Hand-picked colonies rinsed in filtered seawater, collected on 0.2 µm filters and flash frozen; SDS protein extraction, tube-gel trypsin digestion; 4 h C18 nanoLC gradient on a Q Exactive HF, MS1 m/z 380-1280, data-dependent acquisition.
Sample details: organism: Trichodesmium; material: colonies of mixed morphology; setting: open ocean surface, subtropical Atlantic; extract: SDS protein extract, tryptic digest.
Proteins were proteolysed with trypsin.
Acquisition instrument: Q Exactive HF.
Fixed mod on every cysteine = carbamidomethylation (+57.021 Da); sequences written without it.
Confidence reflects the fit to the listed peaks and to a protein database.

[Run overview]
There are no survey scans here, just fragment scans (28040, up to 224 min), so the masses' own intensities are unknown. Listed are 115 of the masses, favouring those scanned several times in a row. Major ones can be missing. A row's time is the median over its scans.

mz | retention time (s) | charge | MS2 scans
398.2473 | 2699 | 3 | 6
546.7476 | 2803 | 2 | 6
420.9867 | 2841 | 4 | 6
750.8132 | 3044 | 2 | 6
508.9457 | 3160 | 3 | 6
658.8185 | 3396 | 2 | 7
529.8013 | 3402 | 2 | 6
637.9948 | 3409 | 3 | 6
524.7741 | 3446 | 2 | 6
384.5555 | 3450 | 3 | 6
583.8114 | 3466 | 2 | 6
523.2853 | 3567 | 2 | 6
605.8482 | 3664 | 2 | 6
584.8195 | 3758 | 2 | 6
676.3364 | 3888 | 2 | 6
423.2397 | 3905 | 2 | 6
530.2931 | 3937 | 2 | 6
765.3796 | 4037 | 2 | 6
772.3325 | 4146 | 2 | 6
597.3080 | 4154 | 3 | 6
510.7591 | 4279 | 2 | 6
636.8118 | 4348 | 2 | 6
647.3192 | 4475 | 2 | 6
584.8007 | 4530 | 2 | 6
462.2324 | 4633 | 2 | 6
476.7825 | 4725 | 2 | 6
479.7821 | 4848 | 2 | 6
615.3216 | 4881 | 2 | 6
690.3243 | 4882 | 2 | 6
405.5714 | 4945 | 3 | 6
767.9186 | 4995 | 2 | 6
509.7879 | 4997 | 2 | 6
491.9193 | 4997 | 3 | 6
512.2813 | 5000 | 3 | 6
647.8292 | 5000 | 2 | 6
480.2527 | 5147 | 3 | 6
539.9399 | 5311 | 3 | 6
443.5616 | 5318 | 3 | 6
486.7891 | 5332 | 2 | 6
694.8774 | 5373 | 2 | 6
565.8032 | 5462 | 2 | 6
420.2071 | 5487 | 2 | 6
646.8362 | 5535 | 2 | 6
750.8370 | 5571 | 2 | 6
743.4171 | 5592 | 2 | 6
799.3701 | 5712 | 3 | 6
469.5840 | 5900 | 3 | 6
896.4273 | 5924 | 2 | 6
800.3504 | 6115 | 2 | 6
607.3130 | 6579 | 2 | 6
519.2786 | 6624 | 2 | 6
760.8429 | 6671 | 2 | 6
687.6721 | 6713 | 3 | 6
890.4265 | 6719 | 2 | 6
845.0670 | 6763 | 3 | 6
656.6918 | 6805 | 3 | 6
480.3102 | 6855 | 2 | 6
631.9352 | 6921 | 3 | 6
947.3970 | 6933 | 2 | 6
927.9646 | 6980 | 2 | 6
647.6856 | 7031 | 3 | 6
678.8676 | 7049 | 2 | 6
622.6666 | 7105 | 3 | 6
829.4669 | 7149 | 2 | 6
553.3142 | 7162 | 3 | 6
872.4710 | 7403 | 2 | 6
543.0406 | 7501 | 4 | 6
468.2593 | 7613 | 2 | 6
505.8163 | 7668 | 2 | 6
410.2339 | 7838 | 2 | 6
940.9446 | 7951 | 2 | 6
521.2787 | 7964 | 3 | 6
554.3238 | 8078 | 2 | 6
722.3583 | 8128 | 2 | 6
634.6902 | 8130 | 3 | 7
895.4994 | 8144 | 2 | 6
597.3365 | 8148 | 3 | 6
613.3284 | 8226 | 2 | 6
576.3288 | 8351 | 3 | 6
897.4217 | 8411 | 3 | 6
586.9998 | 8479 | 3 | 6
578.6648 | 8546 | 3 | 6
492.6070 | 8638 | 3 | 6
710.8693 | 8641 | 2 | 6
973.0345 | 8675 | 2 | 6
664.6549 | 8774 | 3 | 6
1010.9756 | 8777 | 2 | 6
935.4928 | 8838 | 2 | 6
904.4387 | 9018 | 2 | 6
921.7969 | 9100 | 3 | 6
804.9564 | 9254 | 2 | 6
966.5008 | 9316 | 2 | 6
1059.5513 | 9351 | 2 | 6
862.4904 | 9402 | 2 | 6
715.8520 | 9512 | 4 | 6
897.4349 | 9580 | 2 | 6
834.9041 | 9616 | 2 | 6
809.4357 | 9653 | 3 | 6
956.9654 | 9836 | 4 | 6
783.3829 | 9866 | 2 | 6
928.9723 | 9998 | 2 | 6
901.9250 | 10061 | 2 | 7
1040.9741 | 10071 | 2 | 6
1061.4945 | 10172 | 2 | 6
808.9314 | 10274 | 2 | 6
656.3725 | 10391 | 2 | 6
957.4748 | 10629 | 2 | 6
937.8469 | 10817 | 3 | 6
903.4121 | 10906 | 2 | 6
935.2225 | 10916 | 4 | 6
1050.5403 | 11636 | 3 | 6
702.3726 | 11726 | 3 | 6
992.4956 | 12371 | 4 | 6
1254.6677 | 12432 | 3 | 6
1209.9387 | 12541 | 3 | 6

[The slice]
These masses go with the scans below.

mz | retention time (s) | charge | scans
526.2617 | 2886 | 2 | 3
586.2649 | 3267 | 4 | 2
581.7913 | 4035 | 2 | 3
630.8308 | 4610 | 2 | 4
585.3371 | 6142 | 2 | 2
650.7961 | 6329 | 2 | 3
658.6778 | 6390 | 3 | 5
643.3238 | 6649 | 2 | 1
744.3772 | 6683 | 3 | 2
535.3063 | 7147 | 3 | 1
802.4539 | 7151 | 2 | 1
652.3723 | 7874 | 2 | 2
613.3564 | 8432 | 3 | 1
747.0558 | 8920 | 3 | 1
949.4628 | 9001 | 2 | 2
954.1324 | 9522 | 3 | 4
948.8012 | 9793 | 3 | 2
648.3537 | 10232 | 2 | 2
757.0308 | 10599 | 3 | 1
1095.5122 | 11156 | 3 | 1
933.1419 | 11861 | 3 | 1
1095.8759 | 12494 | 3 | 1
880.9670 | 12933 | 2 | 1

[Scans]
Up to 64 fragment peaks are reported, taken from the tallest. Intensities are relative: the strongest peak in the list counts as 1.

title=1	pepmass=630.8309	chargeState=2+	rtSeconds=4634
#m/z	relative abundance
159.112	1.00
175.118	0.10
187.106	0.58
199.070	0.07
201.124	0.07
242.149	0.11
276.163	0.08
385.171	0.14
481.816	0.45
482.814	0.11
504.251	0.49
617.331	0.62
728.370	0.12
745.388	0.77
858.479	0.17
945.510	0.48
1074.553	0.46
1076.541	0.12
Candidates, best first: not identified

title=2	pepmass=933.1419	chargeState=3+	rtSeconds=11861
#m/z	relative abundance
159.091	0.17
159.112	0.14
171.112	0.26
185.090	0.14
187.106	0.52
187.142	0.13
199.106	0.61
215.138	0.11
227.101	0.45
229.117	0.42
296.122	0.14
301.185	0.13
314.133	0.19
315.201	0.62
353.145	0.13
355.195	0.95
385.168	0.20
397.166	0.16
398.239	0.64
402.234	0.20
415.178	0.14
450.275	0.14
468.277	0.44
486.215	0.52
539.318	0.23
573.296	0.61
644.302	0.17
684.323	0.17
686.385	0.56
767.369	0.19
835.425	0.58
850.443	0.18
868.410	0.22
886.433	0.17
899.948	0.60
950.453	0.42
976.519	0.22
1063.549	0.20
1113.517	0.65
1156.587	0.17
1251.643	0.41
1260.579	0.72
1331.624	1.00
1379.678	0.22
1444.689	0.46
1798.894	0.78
Candidates, best first:
#1 TPSEAWLTIPEKLAFYDYVGNSPAK [99%]
Assignments:
immonium W: 159.091
a2+: 171.112
int. PS: 185.090
int. LT-CO: 187.142
b2+: 199.106
int. LT: 215.138
int. PE: 227.101
int. PSE-H2O: 296.122
int. PSE: 314.133
y3+: 315.201
int. PEK: 355.195
int. PSEA: 385.168
b4-H2O+: 397.166
y4+: 402.234
b4+: 415.178
int. IPEK: 468.277
b5+: 486.215
int. PEKLA: 539.318
y6+: 573.296
int. PEKLAF: 686.385
b7-H2O+: 767.369
y8+: 835.425
b8-H2O+: 868.410
b8+: 886.433
y16++: 899.948
y9+: 950.453
y19++: 1063.549
y10+: 1113.517
y20++: 1156.587
y11+: 1260.579
y12+: 1331.624
y13+: 1444.689
y16+: 1798.894

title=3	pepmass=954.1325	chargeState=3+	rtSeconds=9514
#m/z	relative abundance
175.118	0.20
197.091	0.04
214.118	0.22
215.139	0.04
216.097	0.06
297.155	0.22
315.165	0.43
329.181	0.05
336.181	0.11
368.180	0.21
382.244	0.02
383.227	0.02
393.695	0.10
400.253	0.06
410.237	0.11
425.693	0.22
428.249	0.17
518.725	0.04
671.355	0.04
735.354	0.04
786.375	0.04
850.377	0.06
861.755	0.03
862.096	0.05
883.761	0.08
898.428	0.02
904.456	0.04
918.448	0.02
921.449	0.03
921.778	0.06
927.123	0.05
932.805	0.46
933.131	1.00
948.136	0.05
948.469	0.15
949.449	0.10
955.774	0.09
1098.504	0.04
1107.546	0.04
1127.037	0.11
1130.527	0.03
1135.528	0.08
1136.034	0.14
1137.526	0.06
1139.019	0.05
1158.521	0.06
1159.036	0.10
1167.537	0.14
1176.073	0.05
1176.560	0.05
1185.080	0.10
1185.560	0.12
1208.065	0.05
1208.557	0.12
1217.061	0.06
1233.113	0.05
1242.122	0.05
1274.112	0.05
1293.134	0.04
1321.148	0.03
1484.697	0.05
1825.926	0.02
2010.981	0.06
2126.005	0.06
Candidates, best first:
#1 VNTLVGSALEAVRGEQAEADDEQM[+15.9949]RR [90%]
Assignments:
y1+: 175.118
b2-NH3+: 197.091
b2+: 214.118
int. TL: 215.139
int. NT: 216.097
b3-H2O+: 297.155
b3+: 315.165
int. NTL: 329.181
y5-CH4SO++: 336.181
y5++: 368.180
y6-CH4SO++: 393.695
a4+: 400.253
b4-H2O+: 410.237
y6++: 425.693
b4+: 428.249
y8++: 518.725
y5-CH4SO+: 671.355
y5+: 735.354
y6+: 850.377
b18-NH3++: 904.456
parent-H2O+++: 948.136
parent-H2O+++ M+1: 948.469
y20++: 1139.019
y21-H2O++: 1158.521
y21-NH3++: 1159.036
y21++: 1167.537
y22-H2O++: 1208.065
y22-NH3++: 1208.557
y22++: 1217.061
b20+: 2010.981
b21+: 2126.005

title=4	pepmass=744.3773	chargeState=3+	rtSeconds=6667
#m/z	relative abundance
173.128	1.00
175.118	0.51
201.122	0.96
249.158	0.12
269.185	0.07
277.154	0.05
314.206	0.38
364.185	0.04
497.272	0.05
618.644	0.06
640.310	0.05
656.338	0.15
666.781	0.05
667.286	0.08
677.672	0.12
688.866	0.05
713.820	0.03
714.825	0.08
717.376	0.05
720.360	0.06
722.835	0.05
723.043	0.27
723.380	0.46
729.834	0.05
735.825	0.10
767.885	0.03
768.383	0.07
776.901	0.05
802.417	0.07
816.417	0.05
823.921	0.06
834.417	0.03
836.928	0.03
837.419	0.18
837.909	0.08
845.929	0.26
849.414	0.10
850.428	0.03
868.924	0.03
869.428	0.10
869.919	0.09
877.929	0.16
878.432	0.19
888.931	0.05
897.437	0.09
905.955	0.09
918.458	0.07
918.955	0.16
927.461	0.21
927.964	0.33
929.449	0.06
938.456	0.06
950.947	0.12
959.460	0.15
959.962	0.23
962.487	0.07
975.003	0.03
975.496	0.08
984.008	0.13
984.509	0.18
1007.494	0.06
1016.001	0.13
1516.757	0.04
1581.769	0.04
Candidates, best first:
#1 SLLYSDITR[+14.0157]PGGNM[+15.9949]YTTRR [35%]
#2 SLLYSDITR[+14.0157]P[+15.9949]GGNMYTTRR [35%]
#3 SLLYSDITRPGGNM[+15.9949]YTTR[+14.0157]R [15%]
Too few site-determining ions to place the modification firmly.
Assignments for the leading candidate:
a2+: 173.128
y1+: 175.118
b2+: 201.122
int. LY-CO: 249.158
int. LY: 277.154
b3+: 314.206
int. LYS: 364.185
y17+++: 677.672
y12++: 720.360
parent-CH4SO+++: 723.043
parent-CH4SO+++ M+1: 723.380
b14++: 768.383
y13++: 776.901
y14-CH4SO++: 802.417
y14++: 834.417
y15-CH4SO++: 845.929
y15-H2O++: 868.924
y15++: 877.929
y15++ M+1: 878.432
y16-CH4SO++: 927.461
y16-CH4SO++ M+1: 927.964
b17++: 950.947
y16++: 959.460
y16++ M+1: 959.962
y17-CH4SO++: 984.008
y17-CH4SO++ M+1: 984.509
y17-NH3++: 1007.494
y17++: 1016.001

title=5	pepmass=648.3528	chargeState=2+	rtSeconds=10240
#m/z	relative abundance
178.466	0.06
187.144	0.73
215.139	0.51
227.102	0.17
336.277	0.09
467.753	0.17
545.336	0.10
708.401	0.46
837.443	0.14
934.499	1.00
Candidates, best first:
#1 TLFPEYSGLLR [99%]
Assignments:
a2+: 187.144
b2+: 215.139
int. PE: 227.102
y8++: 467.753
y5+: 545.336
y6+: 708.401
y7+: 837.443
y8+: 934.499

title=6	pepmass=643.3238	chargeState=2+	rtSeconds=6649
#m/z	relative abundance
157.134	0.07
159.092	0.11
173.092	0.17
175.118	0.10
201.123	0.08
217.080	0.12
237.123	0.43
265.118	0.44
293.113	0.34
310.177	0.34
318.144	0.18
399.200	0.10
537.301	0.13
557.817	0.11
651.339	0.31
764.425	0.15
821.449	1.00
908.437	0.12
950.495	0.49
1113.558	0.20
Candidates, best first:
#1 ATYEGLNNLYK [99%]
Assignments:
b2+: 173.092
int. TY-CO: 237.123
int. TY: 265.118
int. YE: 293.113
y2+: 310.177
b3-H2O+: 318.144
int. GLNN: 399.200
y4+: 537.301
y5+: 651.339
y6+: 764.425
y7+: 821.449
y8+: 950.495
y9+: 1113.558

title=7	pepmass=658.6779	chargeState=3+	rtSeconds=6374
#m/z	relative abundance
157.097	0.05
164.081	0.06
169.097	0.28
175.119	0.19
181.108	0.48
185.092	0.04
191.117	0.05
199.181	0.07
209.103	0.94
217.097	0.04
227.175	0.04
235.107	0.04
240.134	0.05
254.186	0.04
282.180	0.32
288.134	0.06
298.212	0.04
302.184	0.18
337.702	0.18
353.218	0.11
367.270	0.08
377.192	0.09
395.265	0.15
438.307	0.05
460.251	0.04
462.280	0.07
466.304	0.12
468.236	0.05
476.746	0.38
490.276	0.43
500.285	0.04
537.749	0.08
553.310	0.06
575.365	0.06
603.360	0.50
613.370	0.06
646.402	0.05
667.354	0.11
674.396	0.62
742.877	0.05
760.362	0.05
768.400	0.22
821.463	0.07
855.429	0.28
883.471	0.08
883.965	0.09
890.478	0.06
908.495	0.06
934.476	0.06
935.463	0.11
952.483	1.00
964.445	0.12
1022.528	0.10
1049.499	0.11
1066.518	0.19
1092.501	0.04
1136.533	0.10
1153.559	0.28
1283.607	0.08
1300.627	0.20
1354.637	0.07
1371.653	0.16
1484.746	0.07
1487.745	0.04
Candidates, best first:
#1 HAPAILAFSNPSTNSYKR [99%]
Assignments:
int. PS-CO: 157.097
int. AP: 169.097
y1+: 175.119
a2+: 181.108
int. PS: 185.092
int. IL-CO: 199.181
b2+: 209.103
int. FS-H2O: 217.097
int. IL: 227.175
int. FS: 235.107
int. APA: 240.134
int. PAI: 282.180
int. AIL: 298.212
b6++: 302.184
b7++: 337.702
int. APAI: 353.218
b4+: 377.192
int. PAIL: 395.265
a5+: 462.280
int. PAILA: 466.304
y8-NH3++: 468.236
y8++: 476.746
b5+: 490.276
y4+: 553.310
a6+: 575.365
b6+: 603.360
int. PAILAF: 613.370
a7+: 646.402
y5+: 667.354
b7+: 674.396
y13++: 742.877
y6+: 768.400
b8+: 821.463
y7+: 855.429
y16++: 883.471
y16++ M+1: 883.965
b9-H2O+: 890.478
b9+: 908.495
y8-H2O+: 934.476
y8-NH3+: 935.463
y8+: 952.483
y9-NH3+: 1049.499
y9+: 1066.518
y10-NH3+: 1136.533
y10+: 1153.559
y11-NH3+: 1283.607
y11+: 1300.627
y12-NH3+: 1354.637
y12+: 1371.653
y13+: 1484.746

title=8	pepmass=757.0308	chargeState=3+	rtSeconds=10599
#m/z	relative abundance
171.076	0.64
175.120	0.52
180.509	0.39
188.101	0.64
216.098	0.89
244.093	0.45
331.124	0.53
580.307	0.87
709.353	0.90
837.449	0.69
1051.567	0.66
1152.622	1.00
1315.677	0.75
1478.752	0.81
Candidates, best first:
#1 NTDQQGFYYTTLKEYLER [99%]
Assignments:
y1+: 175.120
a2+: 188.101
b2+: 216.098
int. DQ: 244.093
b3+: 331.124
y4+: 580.307
y5+: 709.353
y6+: 837.449
y8+: 1051.567
y9+: 1152.622
y10+: 1315.677
y11+: 1478.752

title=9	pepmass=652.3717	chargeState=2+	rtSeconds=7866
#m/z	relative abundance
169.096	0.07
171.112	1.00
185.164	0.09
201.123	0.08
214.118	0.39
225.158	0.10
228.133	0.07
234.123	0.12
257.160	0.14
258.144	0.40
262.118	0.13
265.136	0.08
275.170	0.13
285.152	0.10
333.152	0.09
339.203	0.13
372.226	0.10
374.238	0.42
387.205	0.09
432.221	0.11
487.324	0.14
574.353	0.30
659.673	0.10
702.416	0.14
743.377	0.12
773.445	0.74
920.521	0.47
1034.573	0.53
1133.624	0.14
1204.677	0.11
Candidates, best first:
#1 VAVNFAQSLVQK [99%]
Assignments:
b2+: 171.112
int. SL: 201.123
int. VN: 214.118
int. VQ: 228.133
int. NF-CO: 234.123
y2-H2O+: 257.160
y2-NH3+: 258.144
int. NF: 262.118
y2+: 275.170
int. AVN: 285.152
int. NFA: 333.152
y3+: 374.238
int. AVNF: 432.221
y4+: 487.324
y5+: 574.353
y6+: 702.416
y7+: 773.445
y8+: 920.521
y9+: 1034.573
y10+: 1133.624
y11+: 1204.677

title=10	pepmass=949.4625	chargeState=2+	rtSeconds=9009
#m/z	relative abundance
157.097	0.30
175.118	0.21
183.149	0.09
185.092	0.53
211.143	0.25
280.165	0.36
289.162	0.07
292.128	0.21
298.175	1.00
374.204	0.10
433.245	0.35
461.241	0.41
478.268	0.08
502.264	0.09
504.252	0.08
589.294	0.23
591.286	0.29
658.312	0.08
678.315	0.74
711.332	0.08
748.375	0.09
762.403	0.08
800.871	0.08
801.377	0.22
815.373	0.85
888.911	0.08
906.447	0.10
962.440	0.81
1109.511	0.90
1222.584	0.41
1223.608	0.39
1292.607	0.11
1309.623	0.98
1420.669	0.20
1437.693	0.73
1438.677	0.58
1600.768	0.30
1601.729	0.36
Candidates, best first:
#1 SPLYQSLFFHSSSQNR [99%]
Assignments:
a2+: 157.097
y1+: 175.118
int. PL-CO: 183.149
b2+: 185.092
int. PL: 211.143
b3-H2O+: 280.165
y2+: 289.162
int. YQ: 292.128
b3+: 298.175
int. PLY: 374.204
a4+: 433.245
b4+: 461.241
int. PLYQ: 502.264
y4+: 504.252
b5+: 589.294
y5+: 591.286
b6-H2O+: 658.312
y6+: 678.315
y13++: 800.871
y7+: 815.373
y8+: 962.440
y9+: 1109.511
y10+: 1222.584
y11-NH3+: 1292.607
y11+: 1309.623
y12-NH3+: 1420.669
y12+: 1437.693

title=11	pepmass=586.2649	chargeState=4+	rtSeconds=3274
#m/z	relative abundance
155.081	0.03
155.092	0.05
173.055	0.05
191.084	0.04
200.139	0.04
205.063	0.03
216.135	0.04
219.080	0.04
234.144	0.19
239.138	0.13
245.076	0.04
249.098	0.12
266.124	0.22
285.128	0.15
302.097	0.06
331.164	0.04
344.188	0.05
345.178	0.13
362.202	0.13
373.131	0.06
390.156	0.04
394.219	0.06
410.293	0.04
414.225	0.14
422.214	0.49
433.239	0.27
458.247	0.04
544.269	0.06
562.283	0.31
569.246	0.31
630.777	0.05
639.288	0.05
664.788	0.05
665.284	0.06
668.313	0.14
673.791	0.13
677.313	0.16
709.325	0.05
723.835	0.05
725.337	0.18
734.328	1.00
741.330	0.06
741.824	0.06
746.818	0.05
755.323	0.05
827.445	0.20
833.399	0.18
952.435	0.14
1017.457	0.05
Candidates, best first:
#1 HTGVM[+15.9949]VGMGQ[+0.9840]KDSYVGDEAQSK as its M+1 isotope [75%]
#2 HTGVMVGM[+15.9949]GQKDSYVGDEAQSK as its M+2 isotope [5%]
#3 HTGVM[+15.9949]VGMGQKDSYVGDEAQSK as its M+2 isotope [5%]
Assignments for the leading candidate:
int. GD: 173.055
y2-H2O+: 216.135
y2+: 234.144
int. DE: 245.076
int. GDE: 302.097
y3-H2O+: 344.188
y3-NH3+: 345.178
y3+: 362.202
y4+: 433.239
y5-H2O+: 544.269
y5+: 562.283
b13-NH3++: 664.788
b13-NH3++ M+1: 665.284
y6+: 677.313
y7+: 734.328
y8+: 833.399

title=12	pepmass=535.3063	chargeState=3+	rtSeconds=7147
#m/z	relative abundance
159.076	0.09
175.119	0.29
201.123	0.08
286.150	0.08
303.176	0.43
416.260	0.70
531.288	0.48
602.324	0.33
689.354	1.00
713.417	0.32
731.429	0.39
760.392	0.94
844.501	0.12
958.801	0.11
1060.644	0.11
Candidates, best first:
#1 KSVLTTTIASADLGGR[+14.0157] [30%]
Assignments:
int. AS: 159.076
y3-NH3+: 286.150
y3+: 303.176
y4+: 416.260
y5+: 531.288
y6+: 602.324
y7+: 689.354
b7-H2O+: 713.417
b7+: 731.429
y8+: 760.392

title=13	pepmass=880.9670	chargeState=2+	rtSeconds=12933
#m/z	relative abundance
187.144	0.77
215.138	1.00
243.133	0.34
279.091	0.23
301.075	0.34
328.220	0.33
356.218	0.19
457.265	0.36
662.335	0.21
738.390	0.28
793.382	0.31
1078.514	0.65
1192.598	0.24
Candidates, best first:
#1 TLLEIIDAVMADIESK [90%]
Assignments:
a2+: 187.144
b2+: 215.138
int. LE: 243.133
b3+: 328.220
int. LLE: 356.218
b4+: 457.265
y6+: 662.335
y7+: 793.382
y10+: 1078.514

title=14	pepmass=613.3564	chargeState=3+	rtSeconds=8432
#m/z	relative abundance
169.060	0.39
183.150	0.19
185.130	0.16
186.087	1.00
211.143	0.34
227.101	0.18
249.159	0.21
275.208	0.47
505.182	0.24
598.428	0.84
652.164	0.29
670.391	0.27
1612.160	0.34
Candidates, best first:
#1 GQISIHTENIFPIIKK [90%]
Assignments:
b2-NH3+: 169.060
int. PI-CO: 183.150
b2+: 186.087
int. PI: 211.143
y2+: 275.208
y5+: 598.428
y11++: 670.391

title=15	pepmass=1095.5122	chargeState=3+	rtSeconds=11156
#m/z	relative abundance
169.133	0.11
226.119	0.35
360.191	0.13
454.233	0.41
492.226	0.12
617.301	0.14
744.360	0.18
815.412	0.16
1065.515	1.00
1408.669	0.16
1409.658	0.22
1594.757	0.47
Candidates, best first:
#1 NVAM[+15.9949]QIAACPQVEYVSVDDIPTEFVESEK [60%]
Assignments:
int. PQ: 226.119
int. PQVE: 454.233
y4+: 492.226
b7+: 744.360
b8+: 815.412
y9+: 1065.515
y12+: 1408.669
y14+: 1594.757

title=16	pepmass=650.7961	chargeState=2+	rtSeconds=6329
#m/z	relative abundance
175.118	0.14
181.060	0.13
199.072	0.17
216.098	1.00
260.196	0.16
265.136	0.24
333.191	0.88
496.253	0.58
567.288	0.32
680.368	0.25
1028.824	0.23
Candidates, best first:
#1 TNEEM[+15.9949]IAYWK [99%]
Assignments:
b2-NH3+: 199.072
b2+: 216.098
y2+: 333.191
y3+: 496.253
y4+: 567.288
y5+: 680.368

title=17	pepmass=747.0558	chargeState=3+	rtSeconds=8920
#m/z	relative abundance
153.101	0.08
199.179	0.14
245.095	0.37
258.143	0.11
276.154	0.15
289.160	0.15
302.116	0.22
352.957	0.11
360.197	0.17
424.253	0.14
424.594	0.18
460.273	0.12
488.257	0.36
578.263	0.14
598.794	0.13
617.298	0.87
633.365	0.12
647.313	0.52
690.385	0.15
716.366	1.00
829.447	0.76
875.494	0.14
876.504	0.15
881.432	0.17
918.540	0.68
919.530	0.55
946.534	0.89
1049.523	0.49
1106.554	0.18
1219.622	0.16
Candidates, best first:
#1 LRLLYESAPM[+15.9949]GYLVEQAGGR [99%]
Assignments:
int. PM[+15.9949]: 245.095
y3+: 289.160
int. PM[+15.9949]G: 302.116
y4+: 360.197
y5+: 488.257
int. PM[+15.9949]GYL: 578.263
y6+: 617.298
y12++: 647.313
y7+: 716.366
y8+: 829.447
b7+: 875.494
b7+ M+1: 876.504
a8+: 918.540
b8+: 946.534
y10+: 1049.523

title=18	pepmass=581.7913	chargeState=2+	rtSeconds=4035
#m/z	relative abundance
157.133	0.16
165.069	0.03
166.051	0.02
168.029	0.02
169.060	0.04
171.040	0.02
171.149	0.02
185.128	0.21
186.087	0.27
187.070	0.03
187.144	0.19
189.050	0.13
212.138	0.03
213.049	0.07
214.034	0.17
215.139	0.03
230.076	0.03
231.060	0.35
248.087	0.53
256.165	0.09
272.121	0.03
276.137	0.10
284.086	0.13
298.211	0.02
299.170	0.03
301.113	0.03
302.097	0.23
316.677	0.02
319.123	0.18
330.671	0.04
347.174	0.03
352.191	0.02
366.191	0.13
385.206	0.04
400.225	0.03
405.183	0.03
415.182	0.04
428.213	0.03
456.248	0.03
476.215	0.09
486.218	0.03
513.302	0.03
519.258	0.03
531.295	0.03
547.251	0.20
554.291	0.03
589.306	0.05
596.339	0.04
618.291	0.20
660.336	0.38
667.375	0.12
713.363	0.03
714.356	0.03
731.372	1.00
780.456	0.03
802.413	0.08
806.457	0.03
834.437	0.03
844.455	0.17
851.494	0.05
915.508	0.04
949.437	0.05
Candidates, best first:
#1 M[+15.9949]KEAALAIAND [65%]
#2 M[+15.9949]KEAAIAIAND [35%]
These differ only by I and L, which have the same mass.
Assignments for the leading candidate:
int. AL-CO: 157.133
int. AL: 185.128
int. AN: 186.087
b2-CH4SO+: 212.138
y2-H2O+: 230.076
y2-NH3+: 231.060
y2+: 248.087
int. AAL: 256.165
int. EAA: 272.121
b2+: 276.137
int. LAI: 298.211
int. IAN: 299.170
y3-H2O+: 301.113
y3-NH3+: 302.097
y3+: 319.123
b6++: 330.671
b7++: 366.191
int. EAAL: 385.206
b3+: 405.183
y4-NH3+: 415.182
b4+: 476.215
y5-NH3+: 486.218
a5+: 519.258
b5+: 547.251
b6-CH4SO+: 596.339
b6+: 660.336
b7-CH4SO+: 667.375
b7-H2O+: 713.363
b7+: 731.372
b8-CH4SO+: 780.456
b8+: 844.455
b9-CH4SO+: 851.494

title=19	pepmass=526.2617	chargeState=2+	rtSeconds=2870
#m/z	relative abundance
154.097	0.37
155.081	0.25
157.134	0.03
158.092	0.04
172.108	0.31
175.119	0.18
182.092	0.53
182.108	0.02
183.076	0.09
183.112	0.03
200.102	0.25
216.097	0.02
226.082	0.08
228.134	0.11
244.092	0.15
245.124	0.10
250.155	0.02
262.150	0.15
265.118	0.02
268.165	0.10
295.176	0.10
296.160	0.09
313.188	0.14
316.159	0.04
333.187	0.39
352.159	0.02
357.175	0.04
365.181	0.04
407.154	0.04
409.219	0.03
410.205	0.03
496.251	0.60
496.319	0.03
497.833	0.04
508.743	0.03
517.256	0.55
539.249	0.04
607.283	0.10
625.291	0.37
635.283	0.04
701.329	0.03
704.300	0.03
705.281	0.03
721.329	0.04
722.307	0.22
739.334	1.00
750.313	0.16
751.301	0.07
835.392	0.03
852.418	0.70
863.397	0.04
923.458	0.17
Candidates, best first: no reliable match

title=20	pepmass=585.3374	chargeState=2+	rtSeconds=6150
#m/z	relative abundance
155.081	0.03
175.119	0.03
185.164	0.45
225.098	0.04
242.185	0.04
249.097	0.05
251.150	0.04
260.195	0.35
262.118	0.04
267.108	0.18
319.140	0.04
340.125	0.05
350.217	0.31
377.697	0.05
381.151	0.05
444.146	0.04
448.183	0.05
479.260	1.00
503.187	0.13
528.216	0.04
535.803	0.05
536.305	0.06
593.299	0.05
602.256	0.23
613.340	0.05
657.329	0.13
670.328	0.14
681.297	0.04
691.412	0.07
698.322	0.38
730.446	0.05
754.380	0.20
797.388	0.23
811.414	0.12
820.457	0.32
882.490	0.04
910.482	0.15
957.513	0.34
Candidates, best first: unassigned

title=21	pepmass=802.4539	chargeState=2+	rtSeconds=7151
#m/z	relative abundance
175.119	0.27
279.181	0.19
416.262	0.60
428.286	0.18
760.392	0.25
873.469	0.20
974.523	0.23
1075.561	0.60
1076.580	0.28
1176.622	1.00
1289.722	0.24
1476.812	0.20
Candidates, best first:
#1 KSVLTTTIASAD[+14.0157]LGGR [25%]
#2 KSVLTTTIASADLGGR[+14.0157] [10%]
Too few site-determining ions to place the modification firmly.
Assignments for the leading candidate:
y1+: 175.119
b4+: 428.286
y8+: 760.392
y9+: 873.469
y10+: 974.523
y11+: 1075.561
y12+: 1176.622
y13+: 1289.722

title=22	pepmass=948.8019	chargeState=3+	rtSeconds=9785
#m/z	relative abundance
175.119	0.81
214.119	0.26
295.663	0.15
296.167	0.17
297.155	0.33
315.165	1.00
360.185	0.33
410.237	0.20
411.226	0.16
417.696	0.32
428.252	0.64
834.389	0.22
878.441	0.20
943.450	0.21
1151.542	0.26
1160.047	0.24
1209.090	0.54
Compared with scan 3, this peptide measures about 15.99 Da lighter. Recurring here: that scan's b2+, b3+, b4+ and y1+. Moved by the same mass, divided by the ion's charge: that scan's y5++ to 360.185, y6+ to 834.389, y6++ to 417.696, y22++ to 1209.090.
Candidates, best first:
#1 VNTLVGSALEAVRGEQAEADDEQMRR [90%]
Assignments:
y1+: 175.119
b2+: 214.119
y4++: 295.663
b3-H2O+: 297.155
b3+: 315.165
y5++: 360.185
b4-H2O+: 410.237
b4-NH3+: 411.226
y6++: 417.696
b4+: 428.252
y6+: 834.389
y22++: 1209.090

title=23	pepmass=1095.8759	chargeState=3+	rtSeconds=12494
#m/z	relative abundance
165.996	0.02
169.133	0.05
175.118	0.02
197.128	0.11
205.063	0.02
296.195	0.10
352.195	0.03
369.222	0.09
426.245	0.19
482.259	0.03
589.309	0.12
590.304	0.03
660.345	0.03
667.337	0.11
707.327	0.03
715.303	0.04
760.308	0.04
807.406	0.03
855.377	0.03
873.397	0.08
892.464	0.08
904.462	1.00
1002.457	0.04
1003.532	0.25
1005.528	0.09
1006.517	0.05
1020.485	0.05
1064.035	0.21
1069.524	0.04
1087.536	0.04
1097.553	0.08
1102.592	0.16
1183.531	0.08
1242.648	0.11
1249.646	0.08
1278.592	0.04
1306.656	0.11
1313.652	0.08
Candidates, best first:
#1 GTFGNN[+0.9840]WLFYIPVVGENAGMVIPFAYGPPR as its M+1 isotope [20%]
#2 GTFGNNWLFYIPVVGEN[+0.9840]AGMVIPFAYGPPR as its M+1 isotope [20%]
#3 GTFGN[+0.9840]NWLFYIPVVGENAGMVIPFAYGPPR as its M+1 isotope [15%]
Assignments for the leading candidate:
int. PV-CO: 169.133
y1+: 175.118
int. PV: 197.128
int. PVV: 296.195
y3-NH3+: 352.195
y3+: 369.222
y4+: 426.245
int. PVVGE: 482.259
y5+: 589.309
y6+: 660.345
b7-H2O+: 760.308
y7+: 807.406
b8-H2O+: 873.397
y8+: 904.462
b10-H2O+: 1183.531

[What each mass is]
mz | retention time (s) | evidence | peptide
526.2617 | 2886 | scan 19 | no label
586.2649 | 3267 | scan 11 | HTGVM[+15.9949]VGMGQ[+0.9840]KDSYVGDEAQSK as its M+1 isotope (modification uncertain)
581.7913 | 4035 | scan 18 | M[+15.9949]KEAALAIAND (I or L uncertain)
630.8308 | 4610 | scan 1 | no label
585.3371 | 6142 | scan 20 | no label
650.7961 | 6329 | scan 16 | TNEEM[+15.9949]IAYWK
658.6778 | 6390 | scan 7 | HAPAILAFSNPSTNSYKR
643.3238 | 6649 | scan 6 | ATYEGLNNLYK
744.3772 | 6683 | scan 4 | SLLYSDITR[+14.0157]PGGNM[+15.9949]YTTRR (site uncertain)
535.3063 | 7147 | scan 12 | KSVLTTTIASADLGGR[+14.0157] (only a guess)
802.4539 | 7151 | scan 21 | KSVLTTTIASAD[+14.0157]LGGR (only a guess)
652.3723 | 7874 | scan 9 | VAVNFAQSLVQK
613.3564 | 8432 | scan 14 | GQISIHTENIFPIIKK
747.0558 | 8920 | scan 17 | LRLLYESAPM[+15.9949]GYLVEQAGGR
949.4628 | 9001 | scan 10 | SPLYQSLFFHSSSQNR
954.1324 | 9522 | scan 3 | VNTLVGSALEAVRGEQAEADDEQM[+15.9949]RR
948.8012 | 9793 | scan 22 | VNTLVGSALEAVRGEQAEADDEQMRR
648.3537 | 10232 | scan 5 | TLFPEYSGLLR
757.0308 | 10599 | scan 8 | NTDQQGFYYTTLKEYLER
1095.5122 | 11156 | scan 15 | NVAM[+15.9949]QIAACPQVEYVSVDDIPTEFVESEK (uncertain)
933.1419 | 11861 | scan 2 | TPSEAWLTIPEKLAFYDYVGNSPAK
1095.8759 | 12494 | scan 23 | GTFGNN[+0.9840]WLFYIPVVGENAGMVIPFAYGPPR as its M+1 isotope (only a guess)
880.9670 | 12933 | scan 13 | TLLEIIDAVMADIESK